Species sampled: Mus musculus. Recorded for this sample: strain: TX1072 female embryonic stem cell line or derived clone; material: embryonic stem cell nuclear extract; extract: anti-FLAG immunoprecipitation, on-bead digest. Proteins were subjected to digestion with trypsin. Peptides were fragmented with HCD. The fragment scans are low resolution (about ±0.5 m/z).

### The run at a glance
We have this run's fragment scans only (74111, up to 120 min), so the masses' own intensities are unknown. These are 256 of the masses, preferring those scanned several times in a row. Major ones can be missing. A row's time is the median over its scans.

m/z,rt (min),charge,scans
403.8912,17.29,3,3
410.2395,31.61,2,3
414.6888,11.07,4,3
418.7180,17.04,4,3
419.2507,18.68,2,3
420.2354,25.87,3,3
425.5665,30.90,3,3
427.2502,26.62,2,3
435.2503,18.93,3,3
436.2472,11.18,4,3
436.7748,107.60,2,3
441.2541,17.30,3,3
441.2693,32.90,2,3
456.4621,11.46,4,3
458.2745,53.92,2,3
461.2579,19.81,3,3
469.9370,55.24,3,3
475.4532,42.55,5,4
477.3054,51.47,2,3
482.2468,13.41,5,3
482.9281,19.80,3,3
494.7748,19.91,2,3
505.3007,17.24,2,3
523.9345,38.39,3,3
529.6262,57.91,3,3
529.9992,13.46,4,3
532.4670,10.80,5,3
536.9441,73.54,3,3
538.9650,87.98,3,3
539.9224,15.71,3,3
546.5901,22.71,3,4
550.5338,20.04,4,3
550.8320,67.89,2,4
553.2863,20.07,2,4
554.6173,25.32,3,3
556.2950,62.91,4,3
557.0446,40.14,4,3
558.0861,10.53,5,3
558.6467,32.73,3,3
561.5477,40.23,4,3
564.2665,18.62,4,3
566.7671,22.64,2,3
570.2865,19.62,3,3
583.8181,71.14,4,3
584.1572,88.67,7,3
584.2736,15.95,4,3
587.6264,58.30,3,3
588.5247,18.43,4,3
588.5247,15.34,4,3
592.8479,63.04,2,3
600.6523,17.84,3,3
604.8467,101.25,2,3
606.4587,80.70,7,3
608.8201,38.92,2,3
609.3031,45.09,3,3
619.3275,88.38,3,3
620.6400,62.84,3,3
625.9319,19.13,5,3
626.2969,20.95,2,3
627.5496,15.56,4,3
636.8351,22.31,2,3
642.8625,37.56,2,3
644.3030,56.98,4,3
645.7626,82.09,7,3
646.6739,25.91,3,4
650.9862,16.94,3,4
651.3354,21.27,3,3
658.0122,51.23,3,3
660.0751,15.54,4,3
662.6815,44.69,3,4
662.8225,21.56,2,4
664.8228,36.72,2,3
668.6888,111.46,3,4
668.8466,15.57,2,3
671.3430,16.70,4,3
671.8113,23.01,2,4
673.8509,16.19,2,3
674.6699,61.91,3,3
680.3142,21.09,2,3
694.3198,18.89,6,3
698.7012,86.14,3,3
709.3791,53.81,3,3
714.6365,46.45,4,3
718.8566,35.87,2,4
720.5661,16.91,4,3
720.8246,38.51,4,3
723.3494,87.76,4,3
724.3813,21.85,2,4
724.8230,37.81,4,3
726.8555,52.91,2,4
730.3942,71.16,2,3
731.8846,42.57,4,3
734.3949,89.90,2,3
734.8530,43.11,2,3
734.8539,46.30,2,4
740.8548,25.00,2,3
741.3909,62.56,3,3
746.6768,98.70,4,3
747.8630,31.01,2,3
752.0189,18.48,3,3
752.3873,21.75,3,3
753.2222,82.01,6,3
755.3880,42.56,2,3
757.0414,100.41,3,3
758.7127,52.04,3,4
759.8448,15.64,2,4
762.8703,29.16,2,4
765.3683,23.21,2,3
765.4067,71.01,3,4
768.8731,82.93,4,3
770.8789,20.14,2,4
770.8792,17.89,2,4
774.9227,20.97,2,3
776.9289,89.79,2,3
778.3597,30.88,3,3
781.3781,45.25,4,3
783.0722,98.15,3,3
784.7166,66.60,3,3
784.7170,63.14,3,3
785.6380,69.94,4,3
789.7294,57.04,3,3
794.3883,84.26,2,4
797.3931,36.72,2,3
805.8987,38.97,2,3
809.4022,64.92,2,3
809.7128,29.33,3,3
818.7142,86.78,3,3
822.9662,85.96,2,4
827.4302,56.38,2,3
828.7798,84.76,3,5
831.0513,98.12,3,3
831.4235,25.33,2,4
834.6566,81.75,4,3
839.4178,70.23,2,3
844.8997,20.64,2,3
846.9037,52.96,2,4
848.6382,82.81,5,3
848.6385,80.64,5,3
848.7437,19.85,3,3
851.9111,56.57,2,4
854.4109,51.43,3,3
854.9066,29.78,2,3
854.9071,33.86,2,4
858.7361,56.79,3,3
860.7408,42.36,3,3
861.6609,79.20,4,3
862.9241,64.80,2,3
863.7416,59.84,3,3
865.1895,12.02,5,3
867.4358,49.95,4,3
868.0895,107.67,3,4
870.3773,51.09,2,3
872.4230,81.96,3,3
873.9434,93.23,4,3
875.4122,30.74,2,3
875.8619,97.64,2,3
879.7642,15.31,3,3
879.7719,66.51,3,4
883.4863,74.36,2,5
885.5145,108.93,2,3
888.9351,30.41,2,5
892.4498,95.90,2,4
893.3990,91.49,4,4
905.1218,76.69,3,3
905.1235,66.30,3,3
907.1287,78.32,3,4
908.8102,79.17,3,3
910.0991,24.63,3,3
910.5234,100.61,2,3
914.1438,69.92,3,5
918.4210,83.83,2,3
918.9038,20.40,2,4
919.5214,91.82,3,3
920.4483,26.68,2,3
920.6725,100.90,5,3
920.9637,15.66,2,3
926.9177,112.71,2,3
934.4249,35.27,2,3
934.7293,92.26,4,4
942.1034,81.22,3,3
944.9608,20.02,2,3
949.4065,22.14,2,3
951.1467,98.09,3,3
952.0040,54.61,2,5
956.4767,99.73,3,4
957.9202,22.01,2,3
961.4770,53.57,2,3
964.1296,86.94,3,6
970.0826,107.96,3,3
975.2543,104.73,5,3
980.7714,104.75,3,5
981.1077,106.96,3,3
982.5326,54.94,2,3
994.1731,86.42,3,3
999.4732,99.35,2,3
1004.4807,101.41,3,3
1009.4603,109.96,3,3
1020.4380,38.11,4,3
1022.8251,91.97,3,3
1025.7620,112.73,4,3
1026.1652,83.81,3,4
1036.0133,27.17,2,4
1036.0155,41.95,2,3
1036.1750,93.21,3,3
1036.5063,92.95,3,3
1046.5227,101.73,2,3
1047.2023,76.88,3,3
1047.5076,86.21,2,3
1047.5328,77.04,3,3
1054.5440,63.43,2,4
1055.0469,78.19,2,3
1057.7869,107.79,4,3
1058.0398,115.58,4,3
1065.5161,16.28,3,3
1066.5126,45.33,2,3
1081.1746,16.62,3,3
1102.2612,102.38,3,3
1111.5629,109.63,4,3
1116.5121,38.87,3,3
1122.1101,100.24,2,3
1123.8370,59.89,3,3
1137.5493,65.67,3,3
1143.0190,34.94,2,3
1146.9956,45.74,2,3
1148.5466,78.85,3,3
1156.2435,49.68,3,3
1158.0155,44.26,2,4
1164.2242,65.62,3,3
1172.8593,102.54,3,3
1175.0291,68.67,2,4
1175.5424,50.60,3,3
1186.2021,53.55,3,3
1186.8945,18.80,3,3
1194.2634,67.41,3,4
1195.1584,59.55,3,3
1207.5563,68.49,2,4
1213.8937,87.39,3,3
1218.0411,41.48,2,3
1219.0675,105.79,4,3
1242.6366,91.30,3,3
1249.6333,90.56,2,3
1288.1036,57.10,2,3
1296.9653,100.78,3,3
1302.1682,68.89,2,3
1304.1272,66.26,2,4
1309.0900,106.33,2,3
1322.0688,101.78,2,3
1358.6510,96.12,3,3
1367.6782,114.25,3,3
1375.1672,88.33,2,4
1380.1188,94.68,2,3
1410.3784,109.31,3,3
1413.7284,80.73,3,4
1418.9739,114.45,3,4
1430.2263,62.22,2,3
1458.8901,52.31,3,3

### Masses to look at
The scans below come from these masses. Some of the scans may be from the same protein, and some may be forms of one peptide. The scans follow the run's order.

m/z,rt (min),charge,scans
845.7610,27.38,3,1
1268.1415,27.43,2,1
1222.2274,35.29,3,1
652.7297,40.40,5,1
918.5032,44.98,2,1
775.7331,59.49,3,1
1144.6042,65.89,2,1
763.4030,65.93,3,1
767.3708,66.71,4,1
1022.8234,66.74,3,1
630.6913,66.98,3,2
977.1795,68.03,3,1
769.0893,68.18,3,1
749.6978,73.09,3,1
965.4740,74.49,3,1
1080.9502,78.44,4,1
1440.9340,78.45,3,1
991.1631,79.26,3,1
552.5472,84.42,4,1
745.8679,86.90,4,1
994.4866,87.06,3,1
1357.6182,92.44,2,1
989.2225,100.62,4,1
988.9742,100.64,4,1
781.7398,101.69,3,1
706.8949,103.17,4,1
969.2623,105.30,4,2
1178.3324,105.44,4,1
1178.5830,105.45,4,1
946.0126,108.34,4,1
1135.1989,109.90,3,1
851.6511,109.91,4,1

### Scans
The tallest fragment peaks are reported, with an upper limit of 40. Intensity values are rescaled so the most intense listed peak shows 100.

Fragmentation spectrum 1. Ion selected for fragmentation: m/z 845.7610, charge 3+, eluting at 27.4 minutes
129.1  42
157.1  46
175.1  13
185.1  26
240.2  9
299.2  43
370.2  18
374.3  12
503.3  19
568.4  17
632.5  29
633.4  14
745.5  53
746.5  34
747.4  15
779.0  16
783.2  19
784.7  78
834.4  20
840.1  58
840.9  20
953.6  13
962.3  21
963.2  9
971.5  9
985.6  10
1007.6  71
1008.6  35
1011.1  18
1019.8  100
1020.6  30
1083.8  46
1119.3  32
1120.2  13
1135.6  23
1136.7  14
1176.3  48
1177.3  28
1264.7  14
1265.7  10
Ion assignments: 175.1 y1, 374.3 y3, 503.3 y4, 632.5 y5, 745.5 y6, 1007.6 y8, 1135.6 y9, 568.4 y9 2+, 1264.7 y10, 783.2 y13 2+, 962.3 y16 2+, 1019.8 y17 2+, 1083.8 y18 2+, 1119.3 y19 2+, 1176.3 y20 2+, 784.7 y20 3+, 185.1 b2, 299.2 b3, 370.2 b4, 971.5 b9, 157.1 a2 or y1-H2O, 840.1 parent-H2O 3+, 633.4 y5 isotope, 1008.6 y8 isotope, 1136.7 y9 isotope, 1265.7 y10 isotope
Best hit: AINAKDQTEATQEKYVLEEAQR (prob. 99%)

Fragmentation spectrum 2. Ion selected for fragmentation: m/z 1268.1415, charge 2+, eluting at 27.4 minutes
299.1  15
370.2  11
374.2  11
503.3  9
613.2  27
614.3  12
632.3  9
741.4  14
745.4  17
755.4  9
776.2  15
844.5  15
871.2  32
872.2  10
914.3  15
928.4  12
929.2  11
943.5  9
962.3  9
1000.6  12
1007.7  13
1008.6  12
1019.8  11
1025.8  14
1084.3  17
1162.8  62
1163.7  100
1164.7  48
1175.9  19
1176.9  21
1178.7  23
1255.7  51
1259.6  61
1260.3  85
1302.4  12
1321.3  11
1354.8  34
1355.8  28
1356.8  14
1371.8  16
The same neutral mass as scan 1, in a different charge state and at about the same time. Shared peaks include that scan's b4, y3, y4, y5, y6, y8, y16 2+ and y17 2+.
Ion assignments: 374.2 y3, 503.3 y4, 632.3 y5, 745.4 y6, 844.5 y7, 1007.7 y8, 962.3 y16 2+, 1019.8 y17 2+, 299.1 b3, 370.2 b4, 613.2 b6, 741.4 b7, 943.5 a9, 614.3 b6 isotope
Best hit: AINAKDQTEATQEKYVLEEAQR (prob. 99%)

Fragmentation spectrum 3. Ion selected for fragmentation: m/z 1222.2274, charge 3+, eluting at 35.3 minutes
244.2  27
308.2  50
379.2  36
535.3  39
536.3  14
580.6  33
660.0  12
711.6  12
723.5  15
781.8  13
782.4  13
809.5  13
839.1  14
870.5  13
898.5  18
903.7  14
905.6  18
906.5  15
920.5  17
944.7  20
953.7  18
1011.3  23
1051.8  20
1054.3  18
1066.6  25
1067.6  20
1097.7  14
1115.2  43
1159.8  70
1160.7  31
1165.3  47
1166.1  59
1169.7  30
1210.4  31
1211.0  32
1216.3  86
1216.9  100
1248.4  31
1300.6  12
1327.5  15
Ion assignments: 244.2 y2, 535.3 y5, 723.5 y7, 870.5 y8, 1066.6 y10, 1169.7 y11, 1051.8 y21 2+, 1165.3 y23 2+, 1327.5 y26 2+, 308.2 b3, 379.2 b4, 809.5 b8, 781.8 b15 2+, 903.7 b17 2+, 1248.4 b25 2+, 1216.3 parent-H2O 3+, 536.3 y5 isotope, 1067.6 y10 isotope
Best hit: LGHASTNQSDTSHLLN[+0.9840]QTGGSSGEDCPVFSTPGHPK (prob. 40%); or LGHASTNQSDTSHLLNQ[+0.9840]TGGSSGEDCPVFSTPGHPK (prob. 35%); or LGHASTNQSDTSHLLNQTGGSSGEDCPVFSTPGHPK with an M+1 precursor (prob. 10%); or other (prob. 15%)

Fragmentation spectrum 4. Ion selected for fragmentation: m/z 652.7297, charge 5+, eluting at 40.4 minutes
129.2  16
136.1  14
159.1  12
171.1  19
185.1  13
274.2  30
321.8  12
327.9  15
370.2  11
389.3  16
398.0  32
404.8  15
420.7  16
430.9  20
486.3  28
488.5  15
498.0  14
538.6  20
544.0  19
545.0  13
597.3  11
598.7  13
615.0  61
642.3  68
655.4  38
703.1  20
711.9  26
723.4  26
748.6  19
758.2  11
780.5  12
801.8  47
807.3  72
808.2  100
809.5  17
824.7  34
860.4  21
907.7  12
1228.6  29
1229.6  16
Ion assignments: 723.4 y6, 860.4 y7, 430.9 y7 2+, 1228.6 y11, 615.0 y11 2+, 807.3 y15 2+, 538.6 y15 3+, 642.3 b6, 321.8 b6 2+, 370.2 b7 2+, 420.7 b8 2+, 655.4 b12 2+, 711.9 b13 2+, 824.7 b15 2+, 907.7 b17-H2O 2+, 1229.6 y11 isotope
Best hit: QGRDANPTPTRDLPQPSLSPASLHSQGFER (prob. 90%)

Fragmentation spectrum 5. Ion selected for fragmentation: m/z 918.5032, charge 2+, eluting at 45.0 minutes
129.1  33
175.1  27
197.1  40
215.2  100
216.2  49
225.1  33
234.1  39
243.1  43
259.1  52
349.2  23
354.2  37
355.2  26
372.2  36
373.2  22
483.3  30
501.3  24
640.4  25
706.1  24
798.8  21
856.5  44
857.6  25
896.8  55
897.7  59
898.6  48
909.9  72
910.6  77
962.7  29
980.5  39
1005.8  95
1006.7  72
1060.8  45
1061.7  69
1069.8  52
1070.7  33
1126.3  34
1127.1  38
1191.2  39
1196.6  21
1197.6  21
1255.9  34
Ion assignments: no ion series assigned
Best hit: unknown

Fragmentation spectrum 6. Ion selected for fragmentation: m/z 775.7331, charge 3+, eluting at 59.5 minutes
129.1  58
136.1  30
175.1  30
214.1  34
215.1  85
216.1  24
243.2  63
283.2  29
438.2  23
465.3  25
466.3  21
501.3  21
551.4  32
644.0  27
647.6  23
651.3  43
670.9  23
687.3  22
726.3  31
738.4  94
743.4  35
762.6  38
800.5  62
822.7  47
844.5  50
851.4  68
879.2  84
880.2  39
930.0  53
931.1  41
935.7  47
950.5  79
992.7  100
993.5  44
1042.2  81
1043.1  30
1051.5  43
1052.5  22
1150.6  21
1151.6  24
Ion assignments: 465.3 y5, 651.3 y7, 738.4 y8, 851.4 y9, 950.5 y10, 1051.5 y11, 1150.6 y12, 822.7 y16 2+, 879.2 y17 2+, 935.7 y18 2+, 992.7 y19 2+, 1042.2 y20 2+, 243.2 b2, 129.1 y1-H2O, 438.2 b4-H2O, 551.4 b5-H2O, 215.1 a2, 1052.5 y11 isotope
Best hit: ELVNLINNHQVTVISGETGCGK (prob. 99%)

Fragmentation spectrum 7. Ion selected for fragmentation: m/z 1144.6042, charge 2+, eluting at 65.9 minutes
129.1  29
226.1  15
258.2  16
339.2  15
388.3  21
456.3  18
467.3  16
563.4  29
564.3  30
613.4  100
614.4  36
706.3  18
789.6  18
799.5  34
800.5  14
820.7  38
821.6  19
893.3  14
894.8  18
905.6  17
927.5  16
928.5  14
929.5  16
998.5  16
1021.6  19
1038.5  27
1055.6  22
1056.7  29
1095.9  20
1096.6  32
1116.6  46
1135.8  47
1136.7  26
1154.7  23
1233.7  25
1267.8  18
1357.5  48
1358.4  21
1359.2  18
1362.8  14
Ion assignments: 388.3 y3, 613.4 y5, 799.5 y6, 927.5 y7, 1055.6 y8, 1154.7 y9, 1267.8 y10, 706.3 b6, 1021.6 b9, 1233.7 b11, 129.1 y1-H2O, 258.2 y2-NH3, 1038.5 y8-NH3, 1116.6 b10-H2O, 563.4 a5, 1135.8 parent-H2O 2+, 614.4 y5 isotope, 800.5 y6 isotope
Best hit: KITFTDEGELVQQWPQIQK (prob. 90%)

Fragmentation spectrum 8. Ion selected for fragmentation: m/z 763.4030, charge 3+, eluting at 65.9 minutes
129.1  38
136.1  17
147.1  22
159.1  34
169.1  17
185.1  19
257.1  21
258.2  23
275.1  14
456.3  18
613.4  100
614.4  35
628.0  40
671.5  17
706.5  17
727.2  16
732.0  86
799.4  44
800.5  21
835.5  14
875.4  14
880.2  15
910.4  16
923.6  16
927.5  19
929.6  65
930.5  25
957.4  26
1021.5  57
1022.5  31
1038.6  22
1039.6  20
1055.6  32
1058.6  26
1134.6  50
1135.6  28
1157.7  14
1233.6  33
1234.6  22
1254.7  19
The same neutral mass as scan 7, in a different charge state and at about the same time. Recurring here: scan 7's b6, b9, b11, y5, y6, y7 and y8.
Ion assignments: 147.1 y1, 275.1 y2, 613.4 y5, 799.4 y6, 927.5 y7, 1055.6 y8, 727.2 y12 2+, 706.5 b6, 835.5 b7, 1021.5 b9, 1134.6 b10, 1233.6 b11, 129.1 y1-H2O, 257.1 y2-H2O, 258.2 y2-NH3, 910.4 y7-NH3, 1038.6 y8-NH3, 875.4 b8-NH3, 159.1 imm(W), 614.4 y5 isotope, 800.5 y6 isotope, 1022.5 b9 isotope, 1135.6 b10 isotope, 1234.6 b11 isotope
Best hit: KITFTDEGELVQQWPQIQK (prob. 99%)

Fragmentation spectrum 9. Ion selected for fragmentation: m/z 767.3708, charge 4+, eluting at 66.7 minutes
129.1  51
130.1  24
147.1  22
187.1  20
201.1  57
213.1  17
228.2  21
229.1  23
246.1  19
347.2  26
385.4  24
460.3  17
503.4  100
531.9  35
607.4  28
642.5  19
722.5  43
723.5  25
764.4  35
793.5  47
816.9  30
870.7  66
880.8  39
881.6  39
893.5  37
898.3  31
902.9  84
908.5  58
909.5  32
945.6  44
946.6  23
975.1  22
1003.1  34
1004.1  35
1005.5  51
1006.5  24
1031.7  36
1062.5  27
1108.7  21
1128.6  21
Ion assignments: 147.1 y1, 246.1 y2, 347.2 y3, 460.3 y4, 607.4 y5, 722.5 y6, 793.5 y7, 908.5 y8, 1005.5 y9, 503.4 y9 2+, 1062.5 y10, 531.9 y10 2+, 228.2 b2, 642.5 b6, 880.8 b15 2+, 945.6 b16 2+, 1003.1 b17 2+, 1031.7 b18 2+, 129.1 y1-H2O, 1128.6 b20-H2O 2+, 229.1 y2-NH3 or b4 2+, 723.5 y6 isotope, 909.5 y8 isotope, 1006.5 y9 isotope
Best hit: VKEVSVQFLNRDDDDEDGPDADFLTVK (prob. 99%)

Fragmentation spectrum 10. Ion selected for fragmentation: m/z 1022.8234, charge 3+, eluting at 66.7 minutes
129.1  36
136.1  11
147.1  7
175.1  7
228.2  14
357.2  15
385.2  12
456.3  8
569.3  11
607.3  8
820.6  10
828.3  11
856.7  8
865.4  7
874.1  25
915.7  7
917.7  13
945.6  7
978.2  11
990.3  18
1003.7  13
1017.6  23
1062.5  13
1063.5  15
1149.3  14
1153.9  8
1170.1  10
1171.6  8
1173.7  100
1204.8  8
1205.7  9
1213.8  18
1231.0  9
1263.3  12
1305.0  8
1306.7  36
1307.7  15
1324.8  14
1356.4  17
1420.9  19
The same neutral mass as scan 9, at another charge and at about the same time. Recurring here: that scan's b2, b16 2+, y1, y5 and y10.
Ion assignments: 147.1 y1, 607.3 y5, 1062.5 y10, 1306.7 y12, 1149.3 y20 2+, 228.2 b2, 357.2 b3, 456.3 b4, 945.6 b16 2+, 1231.0 b22 2+, 129.1 y1-H2O, 1307.7 y12 isotope
Best hit: VKEVSVQFLNRDDDDEDGPDADFLTVK (prob. 90%)

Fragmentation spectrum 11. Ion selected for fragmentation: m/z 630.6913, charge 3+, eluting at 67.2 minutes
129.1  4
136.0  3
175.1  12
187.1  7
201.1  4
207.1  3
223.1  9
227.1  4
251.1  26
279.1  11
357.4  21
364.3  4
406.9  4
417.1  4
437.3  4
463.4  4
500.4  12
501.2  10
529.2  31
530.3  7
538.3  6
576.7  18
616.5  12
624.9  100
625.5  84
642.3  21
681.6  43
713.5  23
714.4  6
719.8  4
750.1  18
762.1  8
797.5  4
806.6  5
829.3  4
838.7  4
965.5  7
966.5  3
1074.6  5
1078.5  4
Ion assignments: 175.1 y1, 223.1 y3 2+, 713.5 y6, 357.4 y6 2+, 406.9 y7 2+, 463.4 y8 2+, 576.7 y10 2+, 681.6 y12 2+, 750.1 y13 2+, 500.4 y13 3+, 806.6 y14 2+, 279.1 b2, 529.2 b4, 642.3 b5, 965.5 b8, 1078.5 b9, 797.5 y14-H2O 2+, 251.1 a2, 364.3 a3, 616.5 y5 or y11-NH3 2+, 136.0 imm(Y), 530.3 b4 isotope, 714.4 y6 isotope, 966.5 b8 isotope
Best hit: DYLHLPPEIVPATLRR (prob. 99%)

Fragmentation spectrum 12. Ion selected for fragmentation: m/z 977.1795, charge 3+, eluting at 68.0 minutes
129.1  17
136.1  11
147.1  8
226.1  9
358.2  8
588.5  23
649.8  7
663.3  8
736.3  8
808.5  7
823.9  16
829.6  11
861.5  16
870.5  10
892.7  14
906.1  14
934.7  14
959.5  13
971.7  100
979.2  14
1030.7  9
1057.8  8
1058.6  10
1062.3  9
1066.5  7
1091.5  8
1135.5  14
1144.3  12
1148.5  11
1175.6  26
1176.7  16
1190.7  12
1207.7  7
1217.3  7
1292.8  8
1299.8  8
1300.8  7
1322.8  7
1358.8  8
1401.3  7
Ion assignments: 147.1 y1, 870.5 y8, 1175.6 y11, 588.5 y11 2+, 1322.8 y12, 1062.3 y19 2+, 1217.3 y21 2+, 1401.3 y25 2+, 934.7 y25 3+, 226.1 b2, 1148.5 b10, 1030.7 b18 2+, 829.6 b22 3+, 129.1 y1-H2O, 136.1 imm(Y), 1176.7 y11 isotope
Best hit: KPTGLFYLLDEESNFPHATSHTLLAK (prob. 90%)

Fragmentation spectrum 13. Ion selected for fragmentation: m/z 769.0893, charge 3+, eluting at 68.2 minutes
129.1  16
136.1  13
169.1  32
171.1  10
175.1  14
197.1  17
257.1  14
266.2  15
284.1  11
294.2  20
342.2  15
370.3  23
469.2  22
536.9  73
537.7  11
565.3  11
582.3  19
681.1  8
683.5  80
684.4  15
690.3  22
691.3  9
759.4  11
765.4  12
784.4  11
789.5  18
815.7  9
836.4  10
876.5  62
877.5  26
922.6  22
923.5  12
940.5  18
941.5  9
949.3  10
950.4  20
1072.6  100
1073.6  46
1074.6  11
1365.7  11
Ion assignments: 175.1 y1, 690.3 y6, 789.5 y7, 876.5 y8, 1072.6 y10, 536.9 y10 2+, 1365.7 y13, 683.5 y13 2+, 257.1 b3, 129.1 b3 2+, 370.3 b4, 469.2 b5, 582.3 b6, 940.5 b9, 759.4 b15 2+, 565.3 b6-NH3, 922.6 b9-H2O, 691.3 y6 isotope, 877.5 y8 isotope, 941.5 b9 isotope, 1073.6 y10 isotope
Best hit: AANIVIQTEPPVPVSVNSNVTR (prob. 90%)

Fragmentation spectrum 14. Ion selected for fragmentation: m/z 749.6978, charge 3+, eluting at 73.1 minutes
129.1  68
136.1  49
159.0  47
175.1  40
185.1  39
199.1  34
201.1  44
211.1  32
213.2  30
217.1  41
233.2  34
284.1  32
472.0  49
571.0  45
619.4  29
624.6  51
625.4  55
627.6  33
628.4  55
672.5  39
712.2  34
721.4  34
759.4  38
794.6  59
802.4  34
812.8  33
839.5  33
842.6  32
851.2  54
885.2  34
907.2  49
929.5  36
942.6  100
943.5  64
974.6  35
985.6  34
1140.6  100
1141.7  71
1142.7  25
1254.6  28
Ion assignments: 175.1 y1, 942.6 y7, 472.0 y7 2+, 1140.6 y9, 571.0 y9 2+, 1254.6 y10, 794.6 y12 2+, 851.2 y13 2+, 217.1 b2, 759.4 b13 2+, 159.0 imm(W), 943.5 y7 isotope, 1141.7 y9 isotope
Best hit: TDNSEIFWNPTPDIKQWR (prob. 90%)

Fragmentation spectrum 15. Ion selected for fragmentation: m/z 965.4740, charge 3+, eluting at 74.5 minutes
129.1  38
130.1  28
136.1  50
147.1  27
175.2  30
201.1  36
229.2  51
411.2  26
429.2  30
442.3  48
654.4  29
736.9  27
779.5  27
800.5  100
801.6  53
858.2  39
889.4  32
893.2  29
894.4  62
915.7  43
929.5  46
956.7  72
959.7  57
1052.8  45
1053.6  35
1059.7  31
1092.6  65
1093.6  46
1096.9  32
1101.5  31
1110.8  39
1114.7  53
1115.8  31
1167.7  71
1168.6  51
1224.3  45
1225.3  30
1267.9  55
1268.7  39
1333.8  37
Ion assignments: no ion series assigned
Best hit: none found

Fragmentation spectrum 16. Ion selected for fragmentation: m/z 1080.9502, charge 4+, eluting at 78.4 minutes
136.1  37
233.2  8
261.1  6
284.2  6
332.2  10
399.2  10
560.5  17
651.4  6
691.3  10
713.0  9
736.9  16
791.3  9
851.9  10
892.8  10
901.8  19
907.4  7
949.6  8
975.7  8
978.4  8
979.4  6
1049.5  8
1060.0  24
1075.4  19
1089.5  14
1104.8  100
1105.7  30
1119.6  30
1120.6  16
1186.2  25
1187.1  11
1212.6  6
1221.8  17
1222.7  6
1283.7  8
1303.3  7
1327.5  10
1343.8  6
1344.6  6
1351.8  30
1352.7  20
Ion assignments: 651.4 y5, 1119.6 y9, 560.5 y9 2+, 1104.8 y19 2+, 736.9 y19 3+, 1186.2 y20 2+, 791.3 y20 3+, 1221.8 y21 2+, 1303.3 y22 2+, 1351.8 y23 2+, 901.8 y23 3+, 1343.8 y35 3+, 691.3 b6, 1212.6 y21-H2O 2+, 136.1 imm(Y), 1120.6 y9 isotope
Best hit: [+42.0106]-SYPADDYESEAAYDPYAYPGDYDMHTGDPKQDLAYER (prob. 90%)

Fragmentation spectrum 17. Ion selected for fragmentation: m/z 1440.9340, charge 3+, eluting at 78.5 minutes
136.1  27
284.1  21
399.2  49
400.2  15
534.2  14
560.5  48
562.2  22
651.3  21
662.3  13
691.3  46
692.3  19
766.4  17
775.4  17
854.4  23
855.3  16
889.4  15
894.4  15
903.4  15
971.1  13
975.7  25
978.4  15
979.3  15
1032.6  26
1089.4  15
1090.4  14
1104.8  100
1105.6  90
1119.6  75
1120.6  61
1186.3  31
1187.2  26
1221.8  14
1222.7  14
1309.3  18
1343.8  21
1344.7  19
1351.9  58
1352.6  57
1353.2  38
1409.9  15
The same neutral mass as scan 16, in a different charge state and at about the same time. Shared peaks include scan 16's y5, y9, y9 2+, y19 2+, y20 2+, y21 2+, y23 2+ and y35 3+.
Ion assignments: 651.3 y5, 766.4 y6, 894.4 y7, 1119.6 y9, 560.5 y9 2+, 1104.8 y19 2+, 1186.3 y20 2+, 1221.8 y21 2+, 1351.9 y23 2+, 1343.8 y35 3+, 691.3 b6, 854.4 b7, 136.1 imm(Y), 692.3 b6 isotope, 855.3 b7 isotope, 1120.6 y9 isotope
Best hit: [+42.0106]-SYPADDYESEAAYDPYAYPGDYDMHTGDPKQDLAYER (prob. 90%)

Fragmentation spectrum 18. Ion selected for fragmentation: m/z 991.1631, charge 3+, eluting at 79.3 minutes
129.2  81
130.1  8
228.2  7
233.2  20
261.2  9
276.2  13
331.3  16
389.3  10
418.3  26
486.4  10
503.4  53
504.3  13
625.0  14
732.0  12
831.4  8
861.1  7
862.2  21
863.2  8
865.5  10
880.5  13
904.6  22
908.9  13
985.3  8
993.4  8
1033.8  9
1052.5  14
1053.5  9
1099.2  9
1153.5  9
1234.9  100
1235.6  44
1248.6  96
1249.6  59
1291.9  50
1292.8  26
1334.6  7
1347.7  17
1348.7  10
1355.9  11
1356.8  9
Ion assignments: 389.3 y3, 1291.9 y11, 732.0 y13 2+, 831.4 b8, 1234.9 b23 2+, 129.2 y1-H2O, 486.4 y4-H2O, 1347.7 b25-H2O 2+, 985.3 parent-H2O 3+
Best hit: NGSETQTLVTLHNNNGTKISTWADEIK (prob. 90%)

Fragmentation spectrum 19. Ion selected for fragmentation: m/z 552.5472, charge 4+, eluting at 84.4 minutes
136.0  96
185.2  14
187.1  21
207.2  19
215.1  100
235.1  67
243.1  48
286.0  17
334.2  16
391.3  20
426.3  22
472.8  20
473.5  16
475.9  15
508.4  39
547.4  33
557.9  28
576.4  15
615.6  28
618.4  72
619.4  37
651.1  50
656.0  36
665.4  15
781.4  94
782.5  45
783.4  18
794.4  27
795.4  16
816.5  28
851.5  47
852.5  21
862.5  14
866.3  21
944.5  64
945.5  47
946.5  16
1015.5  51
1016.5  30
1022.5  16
Ion assignments: 618.4 y5, 781.4 y6, 391.3 y6 2+, 944.5 y7, 472.8 y7 2+, 1015.5 y8, 508.4 y8 2+, 557.9 y9 2+, 615.6 y10 2+, 651.1 y11 2+, 816.5 y14 2+, 866.3 y15 2+, 656.0 y17 3+, 243.1 b2, 576.4 b5, 794.4 b7, 215.1 a2, 547.4 b10 2+ or y4, 136.0 imm(Y), 619.4 y5 isotope, 782.5 y6 isotope, 945.5 y7 isotope, 1016.5 y8 isotope
Best hit: LEPHVFALADVAYYAMLRK (prob. 99%)

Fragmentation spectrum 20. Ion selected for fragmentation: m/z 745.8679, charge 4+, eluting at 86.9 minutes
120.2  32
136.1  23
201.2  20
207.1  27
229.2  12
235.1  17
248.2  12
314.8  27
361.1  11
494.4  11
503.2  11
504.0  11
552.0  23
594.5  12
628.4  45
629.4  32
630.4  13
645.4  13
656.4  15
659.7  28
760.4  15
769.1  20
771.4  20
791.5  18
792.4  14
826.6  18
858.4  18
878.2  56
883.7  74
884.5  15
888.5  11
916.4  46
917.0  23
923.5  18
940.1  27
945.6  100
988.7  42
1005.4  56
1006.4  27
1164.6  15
Ion assignments: 248.2 y2, 645.4 y6, 760.4 y7, 888.5 y8, 1164.6 y10, 769.1 y13 2+, 826.6 y14 2+, 883.7 y15 2+, 940.1 y16 2+, 988.7 y17 2+, 659.7 y17 3+, 878.2 y22 3+, 916.4 y23 3+, 235.1 b2, 1005.4 b8, 503.2 b8 2+, 552.0 b9 2+, 628.4 y6-NH3, 207.1 a2, 945.6 b24 3+ or y24 3+, 120.2 imm(F), 1006.4 b8 isotope
Best hit: FSDTRPWDPLNDMIQFEKDGVIQTK (prob. 99%)

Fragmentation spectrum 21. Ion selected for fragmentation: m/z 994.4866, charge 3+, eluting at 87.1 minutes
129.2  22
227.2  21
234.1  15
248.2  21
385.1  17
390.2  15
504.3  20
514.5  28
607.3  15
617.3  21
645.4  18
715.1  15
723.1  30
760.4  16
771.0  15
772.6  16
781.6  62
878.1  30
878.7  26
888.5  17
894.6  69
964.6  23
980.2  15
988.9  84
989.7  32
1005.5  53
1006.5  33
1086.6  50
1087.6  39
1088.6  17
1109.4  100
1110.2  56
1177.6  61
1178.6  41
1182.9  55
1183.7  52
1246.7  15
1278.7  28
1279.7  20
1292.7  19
Ion assignments: 248.2 y2, 645.4 y6, 760.4 y7, 888.5 y8, 1292.7 y11, 988.9 y17 2+, 878.1 y22 3+, 607.3 b5, 1005.5 b8, 723.1 b12 2+, 1246.7 b21 2+, 129.2 y1-H2O, 1006.5 b8 isotope
Best hit: FSDTRPWDPLNDMIQFEKDGVIQTK with an M+1 precursor (prob. 65%); or FSDTRPWDPLN[+0.9840]DMIQFEKDGVIQTK (prob. 20%); or other (prob. 15%)

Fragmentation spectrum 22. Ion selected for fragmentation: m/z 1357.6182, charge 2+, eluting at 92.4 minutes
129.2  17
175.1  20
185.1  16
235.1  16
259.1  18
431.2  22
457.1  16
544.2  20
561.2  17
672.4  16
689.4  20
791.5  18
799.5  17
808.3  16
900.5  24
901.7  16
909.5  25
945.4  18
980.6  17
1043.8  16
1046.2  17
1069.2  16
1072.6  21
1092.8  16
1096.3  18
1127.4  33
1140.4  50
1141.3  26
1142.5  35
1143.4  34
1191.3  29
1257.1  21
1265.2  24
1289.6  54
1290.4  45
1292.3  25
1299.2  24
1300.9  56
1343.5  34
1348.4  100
Ion assignments: 175.1 y1, 561.2 y5, 909.5 y9, 980.6 y10, 1127.4 y11, 1142.5 y21 2+, 431.2 b4, 544.2 b5, 672.4 b6, 945.4 b8, 1348.4 parent-H2O 2+
Best hit: SVEDLQWSPTEDTVFASCSADASIR (prob. 90%)

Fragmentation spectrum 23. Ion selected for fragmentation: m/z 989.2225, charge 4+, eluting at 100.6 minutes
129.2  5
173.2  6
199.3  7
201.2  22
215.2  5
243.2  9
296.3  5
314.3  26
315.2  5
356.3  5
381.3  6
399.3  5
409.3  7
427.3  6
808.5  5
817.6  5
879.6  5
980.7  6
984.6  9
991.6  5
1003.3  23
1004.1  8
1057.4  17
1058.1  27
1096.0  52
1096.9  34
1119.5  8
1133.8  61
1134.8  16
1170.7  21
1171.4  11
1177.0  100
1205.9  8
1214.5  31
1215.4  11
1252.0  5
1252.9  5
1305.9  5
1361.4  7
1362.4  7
Ion assignments: 991.6 y8, 1361.4 y23 2+, 1057.4 y27 3+, 1096.0 y28 3+, 1252.0 y32 3+, 201.2 b2, 314.3 b3, 427.3 b4, 129.2 y1-H2O, 1058.1 y18-H2O 2+, 296.3 b3-H2O, 409.3 b4-H2O, 173.2 a2, 399.3 a4, 1170.7 y30-H2O 3+ or y30-NH3 3+, 984.6 parent-H2O 4+
Best hit: EALIEIDYGDLCEDLKDAQAEEEIKQEMNTLQQK with an M+1 precursor (prob. 85%); or other (prob. 15%)

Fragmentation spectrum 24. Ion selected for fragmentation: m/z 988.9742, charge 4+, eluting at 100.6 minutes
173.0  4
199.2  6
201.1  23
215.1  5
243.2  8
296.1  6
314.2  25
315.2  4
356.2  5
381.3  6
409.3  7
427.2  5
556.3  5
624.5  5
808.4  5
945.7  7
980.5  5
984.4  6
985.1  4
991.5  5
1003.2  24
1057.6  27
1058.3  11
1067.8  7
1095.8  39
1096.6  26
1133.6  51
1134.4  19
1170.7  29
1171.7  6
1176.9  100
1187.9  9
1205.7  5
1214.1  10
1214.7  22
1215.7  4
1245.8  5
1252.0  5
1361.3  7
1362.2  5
Ion assignments: 991.5 y8, 624.5 y10 2+, 1187.9 y20 2+, 1361.3 y23 2+, 1003.2 y26 3+, 1057.6 y27 3+, 1095.8 y28 3+, 1133.6 y29 3+, 1214.1 y31 3+, 201.1 b2, 314.2 b3, 427.2 b4, 556.3 b5, 296.1 b3-H2O, 409.3 b4-H2O, 1214.7 b11-H2O, 173.0 a2, 1215.7 b11-H2O isotope
Best hit: EALIEIDYGDLCEDLKDAQAEEEIKQEMNTLQQK (prob. 90%)

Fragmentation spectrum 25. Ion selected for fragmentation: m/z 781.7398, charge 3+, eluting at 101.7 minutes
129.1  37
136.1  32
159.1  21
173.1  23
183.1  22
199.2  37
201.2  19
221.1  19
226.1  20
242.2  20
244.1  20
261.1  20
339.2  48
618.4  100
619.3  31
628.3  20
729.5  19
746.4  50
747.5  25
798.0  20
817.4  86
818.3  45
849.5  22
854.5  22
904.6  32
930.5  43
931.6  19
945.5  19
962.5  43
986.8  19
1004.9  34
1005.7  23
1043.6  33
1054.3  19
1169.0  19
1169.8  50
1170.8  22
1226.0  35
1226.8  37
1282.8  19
Ion assignments: 618.4 y6, 746.4 y7, 817.4 y8, 930.5 y9, 1043.6 y10, 849.5 b8, 962.5 b9, 945.5 b9-NH3, 854.5 b16-H2O 2+, 261.1 y2-NH3 or y5 2+, 136.1 imm(Y), 619.3 y6 isotope, 747.5 y7 isotope, 818.3 y8 isotope, 931.6 y9 isotope
Best hit: NADGSIQYLPIQLLAQPTAACR (prob. 90%)

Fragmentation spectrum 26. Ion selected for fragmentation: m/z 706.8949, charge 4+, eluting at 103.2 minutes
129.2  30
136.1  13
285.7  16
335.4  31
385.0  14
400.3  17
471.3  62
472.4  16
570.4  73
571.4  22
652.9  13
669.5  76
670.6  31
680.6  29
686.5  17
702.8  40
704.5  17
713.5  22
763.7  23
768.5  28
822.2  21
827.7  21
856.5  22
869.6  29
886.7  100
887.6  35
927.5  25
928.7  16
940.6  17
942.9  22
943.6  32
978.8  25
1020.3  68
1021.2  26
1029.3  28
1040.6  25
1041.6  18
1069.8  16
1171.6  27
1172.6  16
Ion assignments: 400.3 y3, 471.3 y4, 570.4 y5, 669.5 y6, 335.4 y6 2+, 768.5 y7, 385.0 y7 2+, 869.6 y8, 940.6 y9, 763.7 y14 2+, 827.7 y15 2+, 856.5 b8, 927.5 b9, 1040.6 b10, 1171.6 b11, 822.2 b15 2+, 886.7 b16 2+, 942.9 b17 2+, 978.8 b18 2+, 652.9 b18 3+, 1029.3 b19 2+, 686.5 b19 3+, 1020.3 b19-H2O 2+, 1069.8 b20-H2O 2+, 285.7 y5 2+ or b5 2+, 702.8 parent-H2O 4+, 472.4 y4 isotope, 571.4 y5 isotope, 670.6 y6 isotope, 928.7 b9 isotope, 1041.6 b10 isotope, 1172.6 b11 isotope
Best hit: SILRVDGDALMKDVEEIATVVVAKPR (prob. 99%)

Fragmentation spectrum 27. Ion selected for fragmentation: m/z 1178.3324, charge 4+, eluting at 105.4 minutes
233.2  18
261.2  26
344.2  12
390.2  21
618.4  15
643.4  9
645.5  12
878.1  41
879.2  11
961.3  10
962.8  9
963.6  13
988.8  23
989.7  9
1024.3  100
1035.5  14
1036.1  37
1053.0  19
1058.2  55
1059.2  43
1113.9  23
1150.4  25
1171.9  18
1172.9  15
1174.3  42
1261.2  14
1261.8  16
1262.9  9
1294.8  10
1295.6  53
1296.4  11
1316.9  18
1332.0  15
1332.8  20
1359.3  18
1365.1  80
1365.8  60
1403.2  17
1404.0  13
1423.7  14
Ion assignments: 645.5 y6, 878.1 y22 3+, 1261.2 y31 3+, 1294.8 y32 3+, 1403.2 y35 3+, 261.2 b2, 390.2 b3, 618.4 b5, 233.2 a2
Best hit: LFELDPLTGEWHYKFSDTRPWDPLNDMIQFEKDGVIQTK with an M+1 precursor (prob. 85%); or other (prob. 15%)

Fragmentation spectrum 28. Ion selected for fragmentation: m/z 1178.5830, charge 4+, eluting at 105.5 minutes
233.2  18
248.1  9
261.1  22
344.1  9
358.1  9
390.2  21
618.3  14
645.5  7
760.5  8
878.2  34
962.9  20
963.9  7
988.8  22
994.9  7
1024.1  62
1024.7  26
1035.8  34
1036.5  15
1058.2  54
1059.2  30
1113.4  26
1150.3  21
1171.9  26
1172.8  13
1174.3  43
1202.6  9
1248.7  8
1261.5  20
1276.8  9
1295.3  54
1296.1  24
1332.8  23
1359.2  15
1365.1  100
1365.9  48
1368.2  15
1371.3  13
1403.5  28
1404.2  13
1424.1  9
Ion assignments: 248.1 y2, 645.5 y6, 760.5 y7, 878.2 y22 3+, 261.1 b2, 390.2 b3, 618.3 b5, 233.2 a2, 358.1 y3-H2O or b6 2+
Best hit: LFELDPLTGEWHYKFSDTRPWDPLNDMIQFEKDGVIQTK with an M+2 precursor (prob. 85%); or other (prob. 15%)

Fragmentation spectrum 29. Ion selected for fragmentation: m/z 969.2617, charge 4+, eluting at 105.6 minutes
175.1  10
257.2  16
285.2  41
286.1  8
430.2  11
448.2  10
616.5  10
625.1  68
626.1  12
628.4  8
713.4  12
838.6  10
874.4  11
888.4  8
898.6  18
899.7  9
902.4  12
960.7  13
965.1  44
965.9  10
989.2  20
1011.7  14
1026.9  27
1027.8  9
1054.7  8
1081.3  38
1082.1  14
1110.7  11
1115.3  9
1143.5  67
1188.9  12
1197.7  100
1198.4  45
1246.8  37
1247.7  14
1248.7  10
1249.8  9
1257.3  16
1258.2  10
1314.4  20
Ion assignments: 175.1 y1, 616.5 y5, 713.4 y6, 1054.7 y9, 625.1 y11 2+, 888.4 y15 2+, 874.4 y22 3+, 989.2 y25 3+, 1026.9 y26 3+, 1081.3 y27 3+, 1197.7 y29 3+, 285.2 b2, 448.2 b3, 1011.7 b7, 1188.9 b18 2+, 1257.3 b19 2+, 838.6 b19 3+, 1110.7 b27 3+, 430.2 b3-H2O, 257.2 a2, 965.1 parent-H2O 4+
Best hit: HFYWYLTNEGIQYLRDYLHLPPEIVPATLRR (prob. 99%)

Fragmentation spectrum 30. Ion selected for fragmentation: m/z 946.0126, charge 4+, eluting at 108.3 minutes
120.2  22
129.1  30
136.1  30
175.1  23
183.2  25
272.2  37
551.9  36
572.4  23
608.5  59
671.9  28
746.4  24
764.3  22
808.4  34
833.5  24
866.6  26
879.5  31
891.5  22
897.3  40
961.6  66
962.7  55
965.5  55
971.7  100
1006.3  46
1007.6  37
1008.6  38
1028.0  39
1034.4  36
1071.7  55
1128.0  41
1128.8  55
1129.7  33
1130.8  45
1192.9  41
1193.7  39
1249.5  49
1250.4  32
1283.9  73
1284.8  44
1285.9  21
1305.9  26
Ion assignments: 175.1 y1, 965.5 y8, 551.9 y9 2+, 608.5 y10 2+, 866.6 y15 2+, 971.7 y17 2+, 671.9 y18 3+, 1071.7 y19 2+, 1192.9 y21 2+, 1249.5 y22 2+, 1305.9 y23 2+, 746.4 b6, 833.5 b7, 961.6 b8, 764.3 b13 2+, 1283.9 b23 2+, 891.5 y7-NH3, 1128.0 y20 2+ or b30 3+, 120.2 imm(F), 136.1 imm(Y)
Best hit: SREIFLSQPILLELEAPLKICGDIHGQYTDLLR (prob. 90%)

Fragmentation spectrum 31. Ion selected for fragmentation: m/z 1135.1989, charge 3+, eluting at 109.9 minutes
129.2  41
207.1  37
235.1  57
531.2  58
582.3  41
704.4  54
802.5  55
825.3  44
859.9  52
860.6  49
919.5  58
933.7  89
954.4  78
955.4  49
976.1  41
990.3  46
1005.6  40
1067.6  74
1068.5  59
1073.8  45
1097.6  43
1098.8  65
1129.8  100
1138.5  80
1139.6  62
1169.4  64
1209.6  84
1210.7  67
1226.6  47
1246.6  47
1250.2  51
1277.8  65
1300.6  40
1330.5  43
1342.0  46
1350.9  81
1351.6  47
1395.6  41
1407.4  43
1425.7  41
Ion assignments: 582.3 y4, 825.3 y6, 954.4 y7, 1067.6 y8, 1138.5 y9, 1209.6 y10, 1425.7 y12, 1350.9 y22 2+, 1407.4 y23 2+, 235.1 b2, 704.4 b6, 1395.6 b11, 802.5 b13 2+, 859.9 b14 2+, 933.7 b15 2+, 990.3 b16 2+, 1169.4 b20 2+, 207.1 a2, 955.4 y7 isotope, 1068.5 y8 isotope, 1139.6 y9 isotope, 1210.7 y10 isotope
Best hit: SFLDKLSDYYYHADFLSEAALEENPYFR (prob. 99%)

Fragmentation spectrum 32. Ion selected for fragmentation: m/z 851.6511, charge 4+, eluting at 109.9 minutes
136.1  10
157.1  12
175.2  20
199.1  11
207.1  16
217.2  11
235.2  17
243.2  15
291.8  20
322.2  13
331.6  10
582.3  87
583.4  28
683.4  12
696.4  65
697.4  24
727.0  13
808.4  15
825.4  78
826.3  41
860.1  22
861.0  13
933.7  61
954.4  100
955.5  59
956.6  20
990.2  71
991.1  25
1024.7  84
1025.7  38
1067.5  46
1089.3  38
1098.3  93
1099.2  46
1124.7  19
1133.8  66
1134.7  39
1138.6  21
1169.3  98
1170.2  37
Same neutral mass as scan 31, in a different charge state and at about the same time. The peaks in common include scan 31's b15 2+, b16 2+, b20 2+, y4, y6, y7, y8 and y9.
Ion assignments: 175.2 y1, 322.2 y2, 243.2 y3 2+, 582.3 y4, 291.8 y4 2+, 696.4 y5, 825.4 y6, 954.4 y7, 1067.5 y8, 1138.6 y9, 235.2 b2, 860.1 b14 2+, 933.7 b15 2+, 990.2 b16 2+, 1098.3 b18 2+, 1133.8 b19 2+, 1169.3 b20 2+, 157.1 y1-H2O, 808.4 y6-NH3, 217.2 b2-H2O, 1124.7 b19-H2O 2+, 207.1 a2, 136.1 imm(Y), 583.4 y4 isotope, 697.4 y5 isotope, 826.3 y6 isotope, 955.5 y7 isotope
Best hit: SFLDKLSDYYYHADFLSEAALEENPYFR (prob. 99%)

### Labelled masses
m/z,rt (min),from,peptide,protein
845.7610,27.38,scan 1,AINAKDQTEATQEKYVLEEAQR,Osbpl8
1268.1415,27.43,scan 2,AINAKDQTEATQEKYVLEEAQR,Osbpl8
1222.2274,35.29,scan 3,LGHASTNQSDTSHLLN[+0.9840]QTGGSSGEDCPVFSTPGHPK (only a guess),"Rbm27, if the peptide is right"
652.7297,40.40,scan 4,QGRDANPTPTRDLPQPSLSPASLHSQGFER,Osbpl8
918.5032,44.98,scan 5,no label,-
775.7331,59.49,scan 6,ELVNLINNHQVTVISGETGCGK,Dhx36
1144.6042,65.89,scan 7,KITFTDEGELVQQWPQIQK,Ddx10
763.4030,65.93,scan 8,KITFTDEGELVQQWPQIQK,Ddx10
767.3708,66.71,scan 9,VKEVSVQFLNRDDDDEDGPDADFLTVK,Ddx10
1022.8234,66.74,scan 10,VKEVSVQFLNRDDDDEDGPDADFLTVK,Ddx10
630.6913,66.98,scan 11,DYLHLPPEIVPATLRR,Rps10
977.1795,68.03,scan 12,KPTGLFYLLDEESNFPHATSHTLLAK,Myo9b
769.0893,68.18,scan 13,AANIVIQTEPPVPVSVNSNVTR,Rbm27
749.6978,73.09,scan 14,TDNSEIFWNPTPDIKQWR,Osbpl8
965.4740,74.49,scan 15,no label,-
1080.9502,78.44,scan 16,[+42.0106]-SYPADDYESEAAYDPYAYPGDYDMHTGDPKQDLAYER,Eif3l
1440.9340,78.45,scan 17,[+42.0106]-SYPADDYESEAAYDPYAYPGDYDMHTGDPKQDLAYER,Eif3l
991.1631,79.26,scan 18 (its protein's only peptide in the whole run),NGSETQTLVTLHNNNGTKISTWADEIK,Havcr2 (rests on one peptide)
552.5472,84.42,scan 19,LEPHVFALADVAYYAMLRK,Myo9b
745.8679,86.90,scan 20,FSDTRPWDPLNDMIQFEKDGVIQTK,Osbpl8
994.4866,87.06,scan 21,FSDTRPWDPLNDMIQFEKDGVIQTK with an M+1 precursor (modification uncertain),Osbpl8
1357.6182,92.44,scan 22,SVEDLQWSPTEDTVFASCSADASIR,Grwd1
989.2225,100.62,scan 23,EALIEIDYGDLCEDLKDAQAEEEIKQEMNTLQQK with an M+1 precursor,Smc1a
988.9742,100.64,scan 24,EALIEIDYGDLCEDLKDAQAEEEIKQEMNTLQQK,Smc1a
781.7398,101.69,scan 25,NADGSIQYLPIQLLAQPTAACR,Myo9b
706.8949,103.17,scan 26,SILRVDGDALMKDVEEIATVVVAKPR,Llph
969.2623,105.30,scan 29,HFYWYLTNEGIQYLRDYLHLPPEIVPATLRR,Rps10
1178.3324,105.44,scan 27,LFELDPLTGEWHYKFSDTRPWDPLNDMIQFEKDGVIQTK with an M+1 precursor,Osbpl8
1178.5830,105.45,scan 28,LFELDPLTGEWHYKFSDTRPWDPLNDMIQFEKDGVIQTK with an M+2 precursor,Osbpl8
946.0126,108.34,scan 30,SREIFLSQPILLELEAPLKICGDIHGQYTDLLR,Ppp1cb
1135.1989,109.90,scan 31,SFLDKLSDYYYHADFLSEAALEENPYFR,Osbpl8
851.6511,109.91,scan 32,SFLDKLSDYYYHADFLSEAALEENPYFR,Osbpl8

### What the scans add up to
- Scans 1, 2, 4, 14, 20, 21, 27, 28, 31 and 32: 6 peptides of Oxysterol-binding protein-related protein 8 (Osbpl8, B9EJ86). These scans cover residues 47-76, 434-461, 650-667, 693-714 and 731-769 of its 889 residues.
- Scans 7, 8, 9 and 10: 2 peptides of Probable ATP-dependent RNA helicase DDX10 (Ddx10, Q80Y44). These scans cover residues 616-642 and 690-708 of its 875 residues.
- Scans 11 and 29: 2 peptides of Small ribosomal subunit protein eS10 (Rps10, P63325). These scans cover residues 66-96 of its 165 residues.
- Scans 12, 19 and 25: 3 peptides of Unconventional myosin-IXb (Myo9b, Q9QY06). These scans cover residues 113-134, 211-229 and 585-610 of its 2114 residues.